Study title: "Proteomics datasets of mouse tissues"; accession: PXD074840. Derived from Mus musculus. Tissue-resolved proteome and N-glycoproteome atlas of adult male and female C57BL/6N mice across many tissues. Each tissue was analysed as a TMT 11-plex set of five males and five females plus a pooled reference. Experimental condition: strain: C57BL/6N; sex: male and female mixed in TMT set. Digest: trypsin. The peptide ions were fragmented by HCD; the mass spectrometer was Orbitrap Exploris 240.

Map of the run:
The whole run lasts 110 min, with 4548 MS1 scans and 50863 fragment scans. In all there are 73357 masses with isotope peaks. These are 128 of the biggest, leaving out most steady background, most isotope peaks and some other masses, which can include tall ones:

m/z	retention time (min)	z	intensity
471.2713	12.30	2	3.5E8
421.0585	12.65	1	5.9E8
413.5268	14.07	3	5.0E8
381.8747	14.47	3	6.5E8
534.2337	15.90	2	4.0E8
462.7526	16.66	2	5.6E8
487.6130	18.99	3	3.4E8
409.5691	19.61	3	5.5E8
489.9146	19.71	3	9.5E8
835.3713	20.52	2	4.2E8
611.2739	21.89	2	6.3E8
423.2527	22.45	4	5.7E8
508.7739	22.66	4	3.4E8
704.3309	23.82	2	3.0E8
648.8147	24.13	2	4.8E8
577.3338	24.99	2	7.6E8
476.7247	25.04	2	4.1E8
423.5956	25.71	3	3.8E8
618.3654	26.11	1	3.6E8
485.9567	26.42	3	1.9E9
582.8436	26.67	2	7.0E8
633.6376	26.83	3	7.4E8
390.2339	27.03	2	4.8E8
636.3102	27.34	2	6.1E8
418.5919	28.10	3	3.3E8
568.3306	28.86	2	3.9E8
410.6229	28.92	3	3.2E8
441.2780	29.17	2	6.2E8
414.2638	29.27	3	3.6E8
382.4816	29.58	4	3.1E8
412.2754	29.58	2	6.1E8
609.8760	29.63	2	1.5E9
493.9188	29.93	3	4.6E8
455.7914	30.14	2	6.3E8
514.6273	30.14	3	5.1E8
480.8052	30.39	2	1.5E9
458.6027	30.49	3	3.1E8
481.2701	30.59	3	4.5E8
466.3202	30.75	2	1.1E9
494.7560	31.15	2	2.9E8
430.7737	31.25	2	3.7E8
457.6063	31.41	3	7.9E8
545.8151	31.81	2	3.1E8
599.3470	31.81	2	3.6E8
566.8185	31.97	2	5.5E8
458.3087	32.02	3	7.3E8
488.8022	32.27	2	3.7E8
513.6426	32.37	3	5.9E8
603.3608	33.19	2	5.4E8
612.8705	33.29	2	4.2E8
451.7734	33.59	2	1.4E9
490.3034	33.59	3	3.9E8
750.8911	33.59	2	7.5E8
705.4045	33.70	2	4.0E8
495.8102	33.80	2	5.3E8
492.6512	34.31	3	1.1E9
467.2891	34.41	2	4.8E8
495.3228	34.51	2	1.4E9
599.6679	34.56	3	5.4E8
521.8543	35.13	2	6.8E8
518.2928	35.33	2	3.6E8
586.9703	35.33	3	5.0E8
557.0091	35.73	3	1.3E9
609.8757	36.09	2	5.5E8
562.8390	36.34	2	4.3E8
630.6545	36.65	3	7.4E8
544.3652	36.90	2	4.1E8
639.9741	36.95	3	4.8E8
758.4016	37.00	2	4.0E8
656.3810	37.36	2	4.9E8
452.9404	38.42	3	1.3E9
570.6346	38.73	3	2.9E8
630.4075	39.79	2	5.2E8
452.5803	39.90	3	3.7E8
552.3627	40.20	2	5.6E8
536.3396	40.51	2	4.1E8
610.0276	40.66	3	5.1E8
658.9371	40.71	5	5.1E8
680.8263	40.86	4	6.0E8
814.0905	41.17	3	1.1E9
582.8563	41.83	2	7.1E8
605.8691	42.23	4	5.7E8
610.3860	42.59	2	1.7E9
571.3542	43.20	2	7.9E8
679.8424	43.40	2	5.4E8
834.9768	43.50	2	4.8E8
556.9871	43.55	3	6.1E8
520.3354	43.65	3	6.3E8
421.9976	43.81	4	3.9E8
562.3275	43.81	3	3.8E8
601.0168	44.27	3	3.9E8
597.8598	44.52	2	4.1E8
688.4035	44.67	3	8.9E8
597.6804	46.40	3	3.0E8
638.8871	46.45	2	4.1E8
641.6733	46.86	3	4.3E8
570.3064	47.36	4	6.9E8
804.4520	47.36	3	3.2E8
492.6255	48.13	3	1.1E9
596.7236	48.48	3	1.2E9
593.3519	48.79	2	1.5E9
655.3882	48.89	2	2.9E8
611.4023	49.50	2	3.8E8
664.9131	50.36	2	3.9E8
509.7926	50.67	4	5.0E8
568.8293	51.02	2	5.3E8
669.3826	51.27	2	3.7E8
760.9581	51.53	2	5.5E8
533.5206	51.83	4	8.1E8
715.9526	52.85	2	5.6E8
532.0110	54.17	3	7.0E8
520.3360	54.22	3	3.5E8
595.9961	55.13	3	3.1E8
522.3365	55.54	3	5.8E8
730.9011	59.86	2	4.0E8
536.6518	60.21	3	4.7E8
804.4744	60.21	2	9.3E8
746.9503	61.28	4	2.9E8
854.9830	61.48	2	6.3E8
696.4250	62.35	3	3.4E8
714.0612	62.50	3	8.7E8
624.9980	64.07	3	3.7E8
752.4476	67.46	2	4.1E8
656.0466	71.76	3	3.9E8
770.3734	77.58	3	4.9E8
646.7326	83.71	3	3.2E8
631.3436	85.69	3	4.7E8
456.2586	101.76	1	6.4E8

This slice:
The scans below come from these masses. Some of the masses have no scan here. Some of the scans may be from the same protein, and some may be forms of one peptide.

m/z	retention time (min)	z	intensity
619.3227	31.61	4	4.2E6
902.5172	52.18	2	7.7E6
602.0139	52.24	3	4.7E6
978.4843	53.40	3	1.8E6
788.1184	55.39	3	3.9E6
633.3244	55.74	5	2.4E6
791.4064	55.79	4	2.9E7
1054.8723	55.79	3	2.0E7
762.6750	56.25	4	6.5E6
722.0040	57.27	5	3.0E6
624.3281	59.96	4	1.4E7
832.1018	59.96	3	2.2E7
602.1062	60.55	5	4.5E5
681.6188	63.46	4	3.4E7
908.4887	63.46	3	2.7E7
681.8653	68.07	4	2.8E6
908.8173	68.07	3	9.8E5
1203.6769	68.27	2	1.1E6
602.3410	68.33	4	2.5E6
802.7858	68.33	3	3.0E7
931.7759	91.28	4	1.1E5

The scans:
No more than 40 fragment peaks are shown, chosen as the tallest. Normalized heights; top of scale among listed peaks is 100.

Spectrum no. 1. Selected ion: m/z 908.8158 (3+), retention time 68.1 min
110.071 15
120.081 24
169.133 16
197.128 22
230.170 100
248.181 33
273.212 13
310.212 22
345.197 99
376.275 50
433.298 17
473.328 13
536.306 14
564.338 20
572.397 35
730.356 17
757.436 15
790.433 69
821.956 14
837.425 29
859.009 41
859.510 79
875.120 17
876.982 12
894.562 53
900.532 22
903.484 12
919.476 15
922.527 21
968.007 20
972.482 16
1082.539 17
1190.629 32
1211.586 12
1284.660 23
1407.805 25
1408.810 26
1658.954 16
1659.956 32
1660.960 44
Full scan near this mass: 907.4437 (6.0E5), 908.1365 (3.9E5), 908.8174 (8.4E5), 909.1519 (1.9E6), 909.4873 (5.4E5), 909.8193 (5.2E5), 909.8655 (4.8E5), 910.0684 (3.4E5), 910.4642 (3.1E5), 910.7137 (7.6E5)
Interpreted peaks:
- y1, 376.275
- y2, 433.298
- y3, 564.338
- y5, 790.433
- y6, 919.476
- y7, 1082.539
- y8, 1211.586
- y11++, 876.982
- y17++, 1190.629
- b1, 345.197
- b5, 730.356
- b7, 972.482
- b10++, 757.436
- b11++, 821.956
- b12++, 903.484
- b13++, 968.007
- whole tag, 230.170
Best candidate: [TMT6plex]-N[Deamidated]AENAIEALK[TMT6plex]EYEPEMGK[TMT6plex]
Match confidence: confident, 98%

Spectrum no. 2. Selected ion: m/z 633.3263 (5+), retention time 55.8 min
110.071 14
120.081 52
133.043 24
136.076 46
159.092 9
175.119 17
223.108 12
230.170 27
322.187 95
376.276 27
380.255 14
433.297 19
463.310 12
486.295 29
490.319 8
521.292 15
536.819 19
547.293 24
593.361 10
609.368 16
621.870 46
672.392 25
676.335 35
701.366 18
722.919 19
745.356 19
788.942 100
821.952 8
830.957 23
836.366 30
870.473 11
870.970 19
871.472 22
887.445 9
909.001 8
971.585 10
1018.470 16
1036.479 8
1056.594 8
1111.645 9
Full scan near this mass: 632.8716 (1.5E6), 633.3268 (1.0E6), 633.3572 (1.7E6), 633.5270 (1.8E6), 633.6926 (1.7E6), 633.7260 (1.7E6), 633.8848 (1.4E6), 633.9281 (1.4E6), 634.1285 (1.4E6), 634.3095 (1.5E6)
Interpreted peaks:
- y1, 175.119
- y4++, 380.255
- y6, 971.585
- y6++, 486.295
- y7++, 536.819
- y8++, 593.361
- y9++, 621.870
- y10++, 672.392
- y11++, 722.919
- y13++, 830.957
- y15++, 909.001
- b3, 547.293
- b4, 676.335
- b5, 836.366
- b7, 1036.479
- y13-H2O++, 821.952
- b7-H2O, 1018.470
- imm. F, 120.081
- imm. C(cam), 133.043
- imm. Y, 136.076
- whole tag, 230.170
Best candidate: [TMT6plex]-STEEC[Carbamidomethyl]LSYFGVSETTGLTPDQVK[TMT6plex]R
Match confidence: confident, 99%

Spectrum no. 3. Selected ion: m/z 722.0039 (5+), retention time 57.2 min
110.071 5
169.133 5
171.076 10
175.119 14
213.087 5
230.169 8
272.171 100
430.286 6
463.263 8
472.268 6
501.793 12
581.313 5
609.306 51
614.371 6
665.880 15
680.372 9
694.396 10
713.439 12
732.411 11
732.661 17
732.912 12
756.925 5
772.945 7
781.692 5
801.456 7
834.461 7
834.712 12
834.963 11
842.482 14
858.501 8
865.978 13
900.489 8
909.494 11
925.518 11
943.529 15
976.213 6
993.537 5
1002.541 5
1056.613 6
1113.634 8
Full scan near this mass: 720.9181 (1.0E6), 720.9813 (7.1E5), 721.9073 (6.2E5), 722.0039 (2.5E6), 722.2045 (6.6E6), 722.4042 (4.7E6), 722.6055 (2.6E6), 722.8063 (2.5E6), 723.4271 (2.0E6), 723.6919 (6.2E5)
Interpreted peaks:
- y1, 175.119
- y2, 272.171
- y6, 680.372
- b7++, 501.793
- b10++, 665.880
- b12++, 772.945
- b13++, 801.456
- b14++, 865.978
- b15++, 909.494
- b17++, 1002.541
- b20+++, 858.501
- b23+++, 976.213
- b4-H2O, 614.371
- b15-H2O++, 900.489
- b17-H2O++, 993.537
- internal-DP, 213.087
- imm. H, 110.071
- whole tag, 230.169
Best candidate: [TMT6plex]-STTLRVDQSILTGESVSVIK[TMT6plex]HTDPVPDPR
Match confidence: probable, 90%

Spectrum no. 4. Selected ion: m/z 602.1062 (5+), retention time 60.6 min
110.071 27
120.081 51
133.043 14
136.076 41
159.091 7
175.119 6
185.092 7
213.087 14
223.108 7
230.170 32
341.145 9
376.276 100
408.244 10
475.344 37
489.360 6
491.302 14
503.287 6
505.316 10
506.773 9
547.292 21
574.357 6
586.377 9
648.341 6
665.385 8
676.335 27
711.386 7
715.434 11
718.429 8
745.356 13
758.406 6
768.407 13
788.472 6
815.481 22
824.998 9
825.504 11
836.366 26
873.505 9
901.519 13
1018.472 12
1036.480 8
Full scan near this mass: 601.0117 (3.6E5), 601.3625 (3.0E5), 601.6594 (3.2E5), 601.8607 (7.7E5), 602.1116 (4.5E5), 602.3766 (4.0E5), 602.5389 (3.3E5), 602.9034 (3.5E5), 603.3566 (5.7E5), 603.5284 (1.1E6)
Compared with scan 2, this peptide measures about 156.10 Da lighter. Shared peaks include that scan's b3, b4, b5 and b7. Moved by the same mass, divided by the ion's charge: that scan's y6 to 815.481 (y5 here), y6++ to 408.244 (y5++ here).
Interpreted peaks:
- y1, 376.276
- y2, 475.344
- y4, 718.429
- y5, 815.481
- y5++, 408.244
- b3, 547.292
- b4, 676.335
- b5, 836.366
- b7, 1036.480
- y3-NH3, 586.377
- b7-H2O, 1018.472
- a4, 648.341
- internal-PD-CO, 185.092
- internal-PD, 213.087
- internal-PDQ, 341.145
- imm. F, 120.081
- imm. C(cam), 133.043
- imm. Y, 136.076
- whole tag, 230.170
Best candidate: [TMT6plex]-STEEC[Carbamidomethyl]LSYFGVSETTGLTPDQVK[TMT6plex]
Match confidence: probable, 90%

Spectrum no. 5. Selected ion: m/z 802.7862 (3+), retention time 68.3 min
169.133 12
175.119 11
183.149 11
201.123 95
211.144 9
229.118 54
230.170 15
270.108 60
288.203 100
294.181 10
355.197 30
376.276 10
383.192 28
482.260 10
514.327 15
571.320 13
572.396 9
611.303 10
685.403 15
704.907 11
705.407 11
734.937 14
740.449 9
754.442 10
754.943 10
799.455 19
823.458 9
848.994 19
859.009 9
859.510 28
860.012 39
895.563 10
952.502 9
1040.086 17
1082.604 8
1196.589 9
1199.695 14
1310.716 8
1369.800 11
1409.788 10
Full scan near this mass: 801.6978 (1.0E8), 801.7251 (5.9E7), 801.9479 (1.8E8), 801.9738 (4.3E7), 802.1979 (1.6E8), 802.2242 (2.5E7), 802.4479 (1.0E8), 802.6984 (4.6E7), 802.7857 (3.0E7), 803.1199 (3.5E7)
Interpreted peaks:
- y1, 175.119
- y2, 288.203
- y5, 571.320
- y7++, 514.327
- y9, 1199.695
- y11, 1369.800
- y11++, 685.403
- y12++, 734.937
- y13++, 799.455
- y14++, 848.994
- y18++, 1040.086
- b2, 229.118
- b5, 482.260
- a2, 201.123
- internal-PGD, 270.108
- internal-PGDI, 383.192
- internal-PGDIVE, 611.303
- whole tag, 230.170
Best candidate: DIVPGDIVEVAVGDK[TMT6plex]VPADIR
Match confidence: probable, 90%
Competing matches: DIVPGDIVEVAVGDK[TMT6plex]VPADLR (unlikely, 5%)
These differ only by I and L, which have the same mass.

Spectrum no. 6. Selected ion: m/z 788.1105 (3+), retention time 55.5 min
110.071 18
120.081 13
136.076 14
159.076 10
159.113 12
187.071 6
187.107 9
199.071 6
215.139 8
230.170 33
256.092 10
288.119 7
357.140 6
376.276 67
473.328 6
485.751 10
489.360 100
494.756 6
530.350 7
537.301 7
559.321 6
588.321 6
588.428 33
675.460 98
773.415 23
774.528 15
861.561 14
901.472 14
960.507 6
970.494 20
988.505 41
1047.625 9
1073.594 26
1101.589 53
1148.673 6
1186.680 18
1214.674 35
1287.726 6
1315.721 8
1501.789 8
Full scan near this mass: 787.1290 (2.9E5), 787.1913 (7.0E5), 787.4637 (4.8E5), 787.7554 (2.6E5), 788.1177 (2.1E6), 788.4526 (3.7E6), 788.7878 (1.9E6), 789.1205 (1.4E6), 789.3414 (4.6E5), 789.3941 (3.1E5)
Interpreted peaks:
- y1, 376.276
- y2, 489.360
- y3, 588.428
- y4, 675.460
- y5, 774.528
- y6, 861.561
- y8, 1047.625
- y9, 1148.673
- b5, 559.321
- b7, 773.415
- b8, 901.472
- b9, 988.505
- b9++, 494.756
- b10, 1101.589
- b11, 1214.674
- b12, 1315.721
- b14, 1501.789
- b9-H2O, 970.494
- b9-H2O++, 485.751
- a9, 960.507
- a10, 1073.594
- a11, 1186.680
- a12, 1287.726
- internal-TG, 159.076
- internal-SV-CO, 159.113
- internal-GE, 187.071
- internal-SV, 187.107
- internal-TL, 215.139
- internal-TGE, 288.119
- whole tag, 230.170
Best candidate: STTLRVDQSILTGESVSVIK[TMT6plex]
Match confidence: probable, 90%

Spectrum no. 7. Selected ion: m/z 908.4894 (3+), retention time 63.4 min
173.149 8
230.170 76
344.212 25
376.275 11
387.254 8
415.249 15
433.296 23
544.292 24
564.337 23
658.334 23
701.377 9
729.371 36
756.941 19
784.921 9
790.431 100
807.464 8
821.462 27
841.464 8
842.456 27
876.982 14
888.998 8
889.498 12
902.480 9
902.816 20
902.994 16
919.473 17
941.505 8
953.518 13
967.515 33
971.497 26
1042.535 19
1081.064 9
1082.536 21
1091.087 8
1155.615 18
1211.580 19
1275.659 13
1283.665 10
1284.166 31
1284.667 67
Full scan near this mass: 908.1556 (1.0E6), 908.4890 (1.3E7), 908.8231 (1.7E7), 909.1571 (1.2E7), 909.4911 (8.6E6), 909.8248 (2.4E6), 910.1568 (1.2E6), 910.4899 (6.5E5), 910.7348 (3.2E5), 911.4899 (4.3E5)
Compared with scan 1, the neutral mass is about 0.98 Da lighter. Recurring here: scan 1's y1, y2, y3, y5, y6, y7, y8 and y11++. Moved by the same mass, divided by the ion's charge: that scan's b1 to 344.212, b5 to 729.371, b7 to 971.497, b10++ to 756.941, b11++ to 821.462.
Interpreted peaks:
- y1, 376.275
- y2, 433.296
- y3, 564.337
- y5, 790.431
- y6, 919.473
- y7, 1082.536
- y8, 1211.580
- y9++, 784.921
- y10++, 841.464
- y11++, 876.982
- y12++, 941.505
- b1, 344.212
- b2, 415.249
- b3, 544.292
- b4, 658.334
- b5, 729.371
- b6, 842.456
- b7, 971.497
- b8, 1042.535
- b9, 1155.615
- b10++, 756.941
- b11++, 821.462
- b12++, 902.994
- b13++, 967.515
- a2, 387.254
- a5, 701.377
- precursor-H2O+++, 902.480
- precursor-NH3+++, 902.816
- whole tag, 230.170
Best candidate: [TMT6plex]-NAENAIEALK[TMT6plex]EYEPEMGK[TMT6plex]
Match confidence: confident, 99%

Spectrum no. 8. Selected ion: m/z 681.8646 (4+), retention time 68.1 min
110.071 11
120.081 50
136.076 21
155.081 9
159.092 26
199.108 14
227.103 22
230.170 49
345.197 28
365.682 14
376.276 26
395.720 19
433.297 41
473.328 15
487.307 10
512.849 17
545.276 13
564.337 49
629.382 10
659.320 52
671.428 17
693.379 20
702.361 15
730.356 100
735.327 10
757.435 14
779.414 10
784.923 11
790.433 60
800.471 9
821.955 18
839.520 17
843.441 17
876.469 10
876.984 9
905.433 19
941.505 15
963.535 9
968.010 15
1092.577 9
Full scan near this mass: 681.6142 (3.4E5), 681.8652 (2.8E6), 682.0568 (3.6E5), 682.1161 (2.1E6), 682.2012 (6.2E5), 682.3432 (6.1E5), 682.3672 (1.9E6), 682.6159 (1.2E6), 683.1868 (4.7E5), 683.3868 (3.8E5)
Same neutral mass as scan 1, at another charge and at about the same time. Recurring here: scan 1's b10++, b11++, b13++, y1, y2, y3, y5 and y11++.
Interpreted peaks:
- y1, 376.276
- y2, 433.297
- y3, 564.337
- y4, 693.379
- y5, 790.433
- y5++, 395.720
- y9++, 784.923
- y11++, 876.984
- y12++, 941.505
- b1, 345.197
- b3, 545.276
- b4, 659.320
- b5, 730.356
- b6, 843.441
- b10++, 757.435
- b11++, 821.955
- b13++, 968.010
- a5, 702.361
- internal-EP-CO, 199.108
- internal-EP, 227.103
- internal-K[TMT6plex]E, 487.307
- internal-EALK[TMT6plex], 671.428
- internal-K[TMT6plex]EYE, 779.414
- imm. Y, 136.076
- whole tag, 230.170
Best candidate: [TMT6plex]-N[Deamidated]AENAIEALK[TMT6plex]EYEPEMGK[TMT6plex]
Match confidence: confident, 99%

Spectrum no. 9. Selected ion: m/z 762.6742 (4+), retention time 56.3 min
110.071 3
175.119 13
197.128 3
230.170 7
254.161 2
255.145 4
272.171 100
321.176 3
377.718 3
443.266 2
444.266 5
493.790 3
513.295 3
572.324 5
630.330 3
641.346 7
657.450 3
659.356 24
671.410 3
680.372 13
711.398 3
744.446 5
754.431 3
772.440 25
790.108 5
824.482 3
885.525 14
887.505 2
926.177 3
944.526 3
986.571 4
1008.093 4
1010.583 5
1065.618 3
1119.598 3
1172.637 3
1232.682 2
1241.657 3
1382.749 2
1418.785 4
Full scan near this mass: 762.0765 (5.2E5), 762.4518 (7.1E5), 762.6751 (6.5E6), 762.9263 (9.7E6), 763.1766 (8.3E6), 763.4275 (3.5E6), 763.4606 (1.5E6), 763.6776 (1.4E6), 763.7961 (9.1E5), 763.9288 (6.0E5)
Relative to scan 3, the neutral mass is about 558.32 Da lighter. Recurring here: scan 3's y1, y2 and y6. Shifted by that mass, divided by the ion's charge: that scan's b23+++ to 790.108 (b18+++ here).
Interpreted peaks:
- y1, 175.119
- y2, 272.171
- y6, 680.372
- b2, 444.266
- b3, 572.324
- b4, 659.356
- b5, 772.440
- b6, 885.525
- b7, 986.571
- b9, 1172.637
- b15++, 1008.093
- b18+++, 790.108
- b22+++, 926.177
- y2-H2O, 254.161
- y2-NH3, 255.145
- b4-H2O, 641.346
- b5-H2O, 754.431
- b10-H2O, 1241.657
- a5, 744.446
- internal-PV, 197.128
- internal-SVIK[TMT6plex], 657.450
- internal-K[TMT6plex]HTD, 711.398
- imm. H, 110.071
- whole tag, 230.170
Best candidate: [TMT6plex]-VDQSILTGESVSVIK[TMT6plex]HTDPVPDPR
Match confidence: probable, 90%

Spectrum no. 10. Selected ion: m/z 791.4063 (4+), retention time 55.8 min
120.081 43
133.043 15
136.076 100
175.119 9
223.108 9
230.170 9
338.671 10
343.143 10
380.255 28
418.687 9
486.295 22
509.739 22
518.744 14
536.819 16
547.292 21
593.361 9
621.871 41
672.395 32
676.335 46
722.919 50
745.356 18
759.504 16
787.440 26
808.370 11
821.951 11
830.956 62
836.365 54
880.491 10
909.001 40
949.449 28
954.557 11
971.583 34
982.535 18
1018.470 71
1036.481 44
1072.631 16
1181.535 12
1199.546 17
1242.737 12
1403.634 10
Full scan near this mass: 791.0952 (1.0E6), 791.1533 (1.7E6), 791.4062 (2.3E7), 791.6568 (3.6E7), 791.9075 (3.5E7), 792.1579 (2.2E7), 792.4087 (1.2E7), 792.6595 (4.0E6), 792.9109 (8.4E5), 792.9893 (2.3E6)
Same neutral mass as scan 2, at another charge and at about the same time. The peaks in common include scan 2's y6++, y7++, y8++, y9++, y10++, y11++, y13++ and y15++.
Interpreted peaks:
- y1, 175.119
- y4, 759.504
- y4++, 380.255
- y6, 971.583
- y6++, 486.295
- y7, 1072.631
- y7++, 536.819
- y8++, 593.361
- y9, 1242.737
- y9++, 621.871
- y10++, 672.395
- y11++, 722.919
- y12++, 787.440
- y13++, 830.956
- y14++, 880.491
- y15++, 909.001
- y16++, 982.535
- b3, 547.292
- b4, 676.335
- b5, 836.365
- b6, 949.449
- b7, 1036.481
- b8, 1199.546
- b10, 1403.634
- y6-NH3, 954.557
- y13-H2O++, 821.951
- b7-H2O, 1018.470
- b8-H2O, 1181.535
- a5, 808.370
- imm. F, 120.081
- imm. C(cam), 133.043
- imm. Y, 136.076
- whole tag, 230.170
Best candidate: [TMT6plex]-STEEC[Carbamidomethyl]LSYFGVSETTGLTPDQVK[TMT6plex]R
Match confidence: confident, 99%

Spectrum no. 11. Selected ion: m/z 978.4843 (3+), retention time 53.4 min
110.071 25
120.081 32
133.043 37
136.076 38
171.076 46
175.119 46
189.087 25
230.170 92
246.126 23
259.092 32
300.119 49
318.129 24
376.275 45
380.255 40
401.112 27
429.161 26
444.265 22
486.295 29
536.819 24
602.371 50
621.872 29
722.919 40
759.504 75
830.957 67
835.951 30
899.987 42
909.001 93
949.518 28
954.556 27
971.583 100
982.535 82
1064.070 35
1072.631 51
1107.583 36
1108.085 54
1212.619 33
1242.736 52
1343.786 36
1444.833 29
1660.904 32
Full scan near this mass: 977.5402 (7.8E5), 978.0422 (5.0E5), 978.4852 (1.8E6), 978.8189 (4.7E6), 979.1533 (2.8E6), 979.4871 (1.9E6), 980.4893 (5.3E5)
Relative to scan 2, this peptide measures about 229.16 Da lighter. Recurring here: scan 2's y4++, y6, y6++, y7++, y9++, y11++, y13++ and y15++. Moved by the same mass: scan 2's b3 to 318.129.
Interpreted peaks:
- y1, 175.119
- y4, 759.504
- y4++, 380.255
- y6, 971.583
- y6++, 486.295
- y7, 1072.631
- y7++, 536.819
- y9, 1242.736
- y9++, 621.872
- y10, 1343.786
- y11, 1444.833
- y11++, 722.919
- y13, 1660.904
- y13++, 830.957
- y15++, 909.001
- y16++, 982.535
- y17++, 1064.070
- y18++, 1107.583
- b2, 189.087
- b3, 318.129
- y6-NH3, 954.556
- b2-H2O, 171.076
- b3-H2O, 300.119
- b4-H2O, 429.161
- internal-EE, 259.092
- imm. F, 120.081
- imm. C(cam), 133.043
- imm. Y, 136.076
- whole tag, 230.170
- y18++ M+1, 1108.085
Best candidate: STEEC[Carbamidomethyl]LSYFGVSETTGLTPDQVK[TMT6plex]R
Match confidence: confident, 99%

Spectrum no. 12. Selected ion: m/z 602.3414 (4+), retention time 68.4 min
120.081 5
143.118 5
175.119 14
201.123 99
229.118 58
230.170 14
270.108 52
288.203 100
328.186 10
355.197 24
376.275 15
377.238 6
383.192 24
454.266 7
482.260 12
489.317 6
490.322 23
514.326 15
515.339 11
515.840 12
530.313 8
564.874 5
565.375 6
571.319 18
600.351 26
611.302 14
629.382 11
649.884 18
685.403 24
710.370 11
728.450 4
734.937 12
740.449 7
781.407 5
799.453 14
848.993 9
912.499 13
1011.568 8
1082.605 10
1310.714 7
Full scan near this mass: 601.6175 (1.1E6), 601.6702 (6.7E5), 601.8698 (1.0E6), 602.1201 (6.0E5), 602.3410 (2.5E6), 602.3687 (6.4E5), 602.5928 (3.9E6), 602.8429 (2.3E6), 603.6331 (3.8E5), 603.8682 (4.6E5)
The same neutral mass as scan 5, in a different charge state and at about the same time. Shared peaks include scan 5's y1, y2, y5, y7++, y11++, y12++, y13++ and y14++.
Interpreted peaks:
- y1, 175.119
- y2, 288.203
- y5, 571.319
- y7++, 514.326
- y9++, 600.351
- y10++, 649.884
- y11++, 685.403
- y12++, 734.937
- y13++, 799.453
- y14++, 848.993
- b2, 229.118
- b3, 328.186
- b5, 482.260
- b7, 710.370
- a2, 201.123
- a5, 454.266
- internal-PGD, 270.108
- internal-PGDI, 383.192
- internal-GDK[TMT6plex], 530.313
- internal-PGDIVE, 611.302
- internal-VGDK[TMT6plex], 629.382
- whole tag, 230.170
Best candidate: DIVPGDIVEVAVGDK[TMT6plex]VPADIR
Match confidence: probable, 90%
Competing matches: DIVPGDIVEVAVGDK[TMT6plex]VPADLR (unlikely, 5%)
These differ only by I and L, which have the same mass.

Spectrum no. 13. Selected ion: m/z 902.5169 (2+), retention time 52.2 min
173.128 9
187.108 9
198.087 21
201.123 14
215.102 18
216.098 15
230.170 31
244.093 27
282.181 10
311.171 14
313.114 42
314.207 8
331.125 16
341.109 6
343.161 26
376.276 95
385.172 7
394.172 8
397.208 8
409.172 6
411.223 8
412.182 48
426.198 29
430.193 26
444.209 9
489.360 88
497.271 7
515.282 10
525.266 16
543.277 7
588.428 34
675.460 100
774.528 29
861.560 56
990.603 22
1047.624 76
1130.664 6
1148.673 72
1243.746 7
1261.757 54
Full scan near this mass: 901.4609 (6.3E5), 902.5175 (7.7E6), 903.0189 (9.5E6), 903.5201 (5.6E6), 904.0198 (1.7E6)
Compared with scan 6, the neutral mass is about 558.29 Da lighter. Recurring here: that scan's y1, y2, y3, y4, y5, y6, y8 and y9.
Interpreted peaks:
- y1, 376.276
- y2, 489.360
- y3, 588.428
- y4, 675.460
- y5, 774.528
- y6, 861.560
- y7, 990.603
- y8, 1047.624
- y9, 1148.673
- y10, 1261.757
- b2, 215.102
- b3, 343.161
- b4, 430.193
- b5, 543.277
- y9-H2O, 1130.664
- y10-H2O, 1243.746
- b4-H2O, 412.182
- b5-H2O, 525.266
- a2, 187.108
- a5, 515.282
- internal-SI-CO, 173.128
- internal-QS-H2O, 198.087
- internal-SI, 201.123
- internal-QS, 216.098
- internal-DQ, 244.093
- internal-DQS-H2O, 313.114
- internal-SIL, 314.207
- internal-DQS, 331.125
- internal-DQSI, 444.209
- whole tag, 230.170
Best candidate: VDQSILTGESVSVIK[TMT6plex]
Match confidence: confident, 99%

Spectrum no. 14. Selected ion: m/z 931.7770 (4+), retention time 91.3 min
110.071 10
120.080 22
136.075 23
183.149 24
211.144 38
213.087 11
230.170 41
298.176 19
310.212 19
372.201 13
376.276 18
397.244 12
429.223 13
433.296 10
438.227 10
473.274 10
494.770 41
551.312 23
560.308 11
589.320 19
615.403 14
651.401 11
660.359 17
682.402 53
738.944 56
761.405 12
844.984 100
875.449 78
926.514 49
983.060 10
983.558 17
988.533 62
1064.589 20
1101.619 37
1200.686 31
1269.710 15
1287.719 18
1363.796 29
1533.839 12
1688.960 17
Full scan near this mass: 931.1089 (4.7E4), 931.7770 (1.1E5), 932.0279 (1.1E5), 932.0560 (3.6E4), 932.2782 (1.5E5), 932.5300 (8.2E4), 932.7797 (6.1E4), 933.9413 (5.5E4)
Interpreted peaks:
- y1, 376.276
- y2, 433.296
- y4, 651.401
- y8, 1363.796
- y8++, 682.402
- y9++, 738.944
- y11, 1688.960
- y11++, 844.984
- y12++, 926.514
- y13++, 983.060
- y14++, 1064.589
- b3, 589.320
- b4, 660.359
- b5, 761.405
- b6, 875.449
- b7, 988.533
- b8, 1101.619
- b9, 1200.686
- b10, 1287.719
- b10-H2O, 1269.710
- internal-PL-CO, 183.149
- internal-PL, 211.144
- internal-PD, 213.087
- internal-SPL, 298.176
- internal-PLV, 310.212
- internal-LVSP, 397.244
- internal-PLVY, 473.274
- imm. F, 120.080
- imm. Y, 136.075
- whole tag, 230.170
- y13++ M+1, 983.558
Best candidate: [TMT6plex]-IMDATNILVSPLVYLYPDIPK[TMT6plex]EEAFGK[TMT6plex]
Match confidence: confident, 99%

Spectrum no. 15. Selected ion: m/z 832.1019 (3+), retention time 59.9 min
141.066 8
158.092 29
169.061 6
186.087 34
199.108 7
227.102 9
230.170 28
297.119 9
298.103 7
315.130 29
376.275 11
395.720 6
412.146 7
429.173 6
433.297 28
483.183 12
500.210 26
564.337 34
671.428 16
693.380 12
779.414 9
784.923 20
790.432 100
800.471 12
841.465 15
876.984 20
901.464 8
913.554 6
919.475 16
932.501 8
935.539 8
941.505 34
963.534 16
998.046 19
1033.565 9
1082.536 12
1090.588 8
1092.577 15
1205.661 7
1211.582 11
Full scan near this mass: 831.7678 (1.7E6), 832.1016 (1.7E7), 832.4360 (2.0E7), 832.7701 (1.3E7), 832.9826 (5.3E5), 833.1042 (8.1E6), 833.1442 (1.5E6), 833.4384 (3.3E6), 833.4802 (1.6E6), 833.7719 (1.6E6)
Against scan 7, the neutral mass is about 229.16 Da lighter. Recurring here: scan 7's y5, y6, y7, y8, y9++, y10++, y11++ and y12++. Moved by the same mass: that scan's b2 to 186.087, b3 to 315.130, b4 to 429.173, b5 to 500.210.
Interpreted peaks:
- y1, 376.275
- y2, 433.297
- y3, 564.337
- y4, 693.380
- y5, 790.432
- y5++, 395.720
- y6, 919.475
- y7, 1082.536
- y8, 1211.582
- y9++, 784.923
- y10++, 841.465
- y11++, 876.984
- y12++, 941.505
- y13++, 998.046
- y14++, 1033.565
- y15++, 1090.588
- b2, 186.087
- b3, 315.130
- b4, 429.173
- b5, 500.210
- b14++, 901.464
- y12-H2O++, 932.501
- b2-NH3, 169.061
- b3-H2O, 297.119
- b3-NH3, 298.103
- b4-NH3, 412.146
- b5-NH3, 483.183
- b12-H2O++, 779.414
- a2, 158.092
- internal-EP-CO, 199.108
- internal-EP, 227.102
- internal-EALK[TMT6plex], 671.428
- whole tag, 230.170
Best candidate: NAENAIEALK[TMT6plex]EYEPEMGK[TMT6plex]
Match confidence: confident, 99%

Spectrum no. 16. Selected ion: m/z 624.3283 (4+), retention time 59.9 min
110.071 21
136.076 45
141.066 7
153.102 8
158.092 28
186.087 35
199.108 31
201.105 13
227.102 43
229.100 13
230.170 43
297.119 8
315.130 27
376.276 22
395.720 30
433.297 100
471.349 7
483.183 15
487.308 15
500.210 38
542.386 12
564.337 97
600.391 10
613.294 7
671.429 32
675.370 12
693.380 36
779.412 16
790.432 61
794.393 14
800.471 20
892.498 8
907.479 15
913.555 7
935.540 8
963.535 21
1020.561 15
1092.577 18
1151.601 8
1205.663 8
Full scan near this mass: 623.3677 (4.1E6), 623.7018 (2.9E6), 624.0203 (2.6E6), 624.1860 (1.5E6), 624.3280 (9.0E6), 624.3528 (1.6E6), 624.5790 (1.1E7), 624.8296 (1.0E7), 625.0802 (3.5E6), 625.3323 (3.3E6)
Same neutral mass as scan 15, at another charge and at about the same time. Shared peaks include that scan's b3, b5, y1, y2, y3, y4, y5 and y5++.
Interpreted peaks:
- y1, 376.276
- y2, 433.297
- y3, 564.337
- y4, 693.380
- y5, 790.432
- y5++, 395.720
- b2, 186.087
- b3, 315.130
- b5, 500.210
- b6, 613.294
- y4-H2O, 675.370
- b3-H2O, 297.119
- b5-NH3, 483.183
- b12-H2O++, 779.412
- a2, 158.092
- internal-EP-CO, 199.108
- internal-EP, 227.102
- internal-LK[TMT6plex], 471.349
- internal-K[TMT6plex]E, 487.308
- internal-ALK[TMT6plex], 542.386
- internal-LK[TMT6plex]E, 600.391
- internal-EALK[TMT6plex], 671.429
- imm. Y, 136.076
- whole tag, 230.170
Best candidate: NAENAIEALK[TMT6plex]EYEPEMGK[TMT6plex]
Match confidence: confident, 99%

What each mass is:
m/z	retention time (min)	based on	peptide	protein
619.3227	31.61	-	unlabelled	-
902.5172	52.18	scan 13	VDQSILTGESVSVIK[TMT6plex]	Atp2a1 (or a close relative)
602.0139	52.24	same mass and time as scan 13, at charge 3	VDQSILTGESVSVIK[TMT6plex]	Atp2a1 (or a close relative)
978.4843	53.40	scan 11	STEEC[Carbamidomethyl]LSYFGVSETTGLTPDQVK[TMT6plex]R	Atp2a1
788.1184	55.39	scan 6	STTLRVDQSILTGESVSVIK[TMT6plex]	Atp2a1 (or a close relative)
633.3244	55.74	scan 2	[TMT6plex]-STEEC[Carbamidomethyl]LSYFGVSETTGLTPDQVK[TMT6plex]R	Atp2a1
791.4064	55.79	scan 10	[TMT6plex]-STEEC[Carbamidomethyl]LSYFGVSETTGLTPDQVK[TMT6plex]R	Atp2a1
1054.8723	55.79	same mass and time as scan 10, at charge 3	[TMT6plex]-STEEC[Carbamidomethyl]LSYFGVSETTGLTPDQVK[TMT6plex]R	Atp2a1
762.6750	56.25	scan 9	[TMT6plex]-VDQSILTGESVSVIK[TMT6plex]HTDPVPDPR	Atp2a1 (or a close relative)
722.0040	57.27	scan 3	[TMT6plex]-STTLRVDQSILTGESVSVIK[TMT6plex]HTDPVPDPR	Atp2a1 (or a close relative)
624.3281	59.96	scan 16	NAENAIEALK[TMT6plex]EYEPEMGK[TMT6plex]	Atp2a1 (or a close relative)
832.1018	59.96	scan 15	NAENAIEALK[TMT6plex]EYEPEMGK[TMT6plex]	Atp2a1 (or a close relative)
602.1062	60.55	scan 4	[TMT6plex]-STEEC[Carbamidomethyl]LSYFGVSETTGLTPDQVK[TMT6plex]	Atp2a1
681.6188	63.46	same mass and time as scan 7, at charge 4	[TMT6plex]-NAENAIEALK[TMT6plex]EYEPEMGK[TMT6plex]	Atp2a1 (or a close relative)
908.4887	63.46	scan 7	[TMT6plex]-NAENAIEALK[TMT6plex]EYEPEMGK[TMT6plex]	Atp2a1 (or a close relative)
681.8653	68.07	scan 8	[TMT6plex]-N[Deamidated]AENAIEALK[TMT6plex]EYEPEMGK[TMT6plex]	Atp2a1 (or a close relative)
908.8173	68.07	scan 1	[TMT6plex]-N[Deamidated]AENAIEALK[TMT6plex]EYEPEMGK[TMT6plex]	Atp2a1 (or a close relative)
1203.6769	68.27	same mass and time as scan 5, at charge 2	DIVPGDIVEVAVGDK[TMT6plex]VPADIR	Atp2a1 (or a close relative)
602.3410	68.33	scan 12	DIVPGDIVEVAVGDK[TMT6plex]VPADIR	Atp2a1 (or a close relative)
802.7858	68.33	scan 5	DIVPGDIVEVAVGDK[TMT6plex]VPADIR	Atp2a1 (or a close relative)
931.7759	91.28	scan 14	[TMT6plex]-IMDATNILVSPLVYLYPDIPK[TMT6plex]EEAFGK[TMT6plex]	Stat3

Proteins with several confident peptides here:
- Scans 1, 2, 3, 4, 5, 6, 7, 8, 9, 10, 11, 12, 13, 15 and 16: 8 peptides of Sarcoplasmic/endoplasmic reticulum calcium ATPase 1 (Atp2a1, Q8R429). These scans cover residues 8-31, 111-128, 144-164 and 170-198 of its 994 residues. 6 of the peptides could also come from a close relative.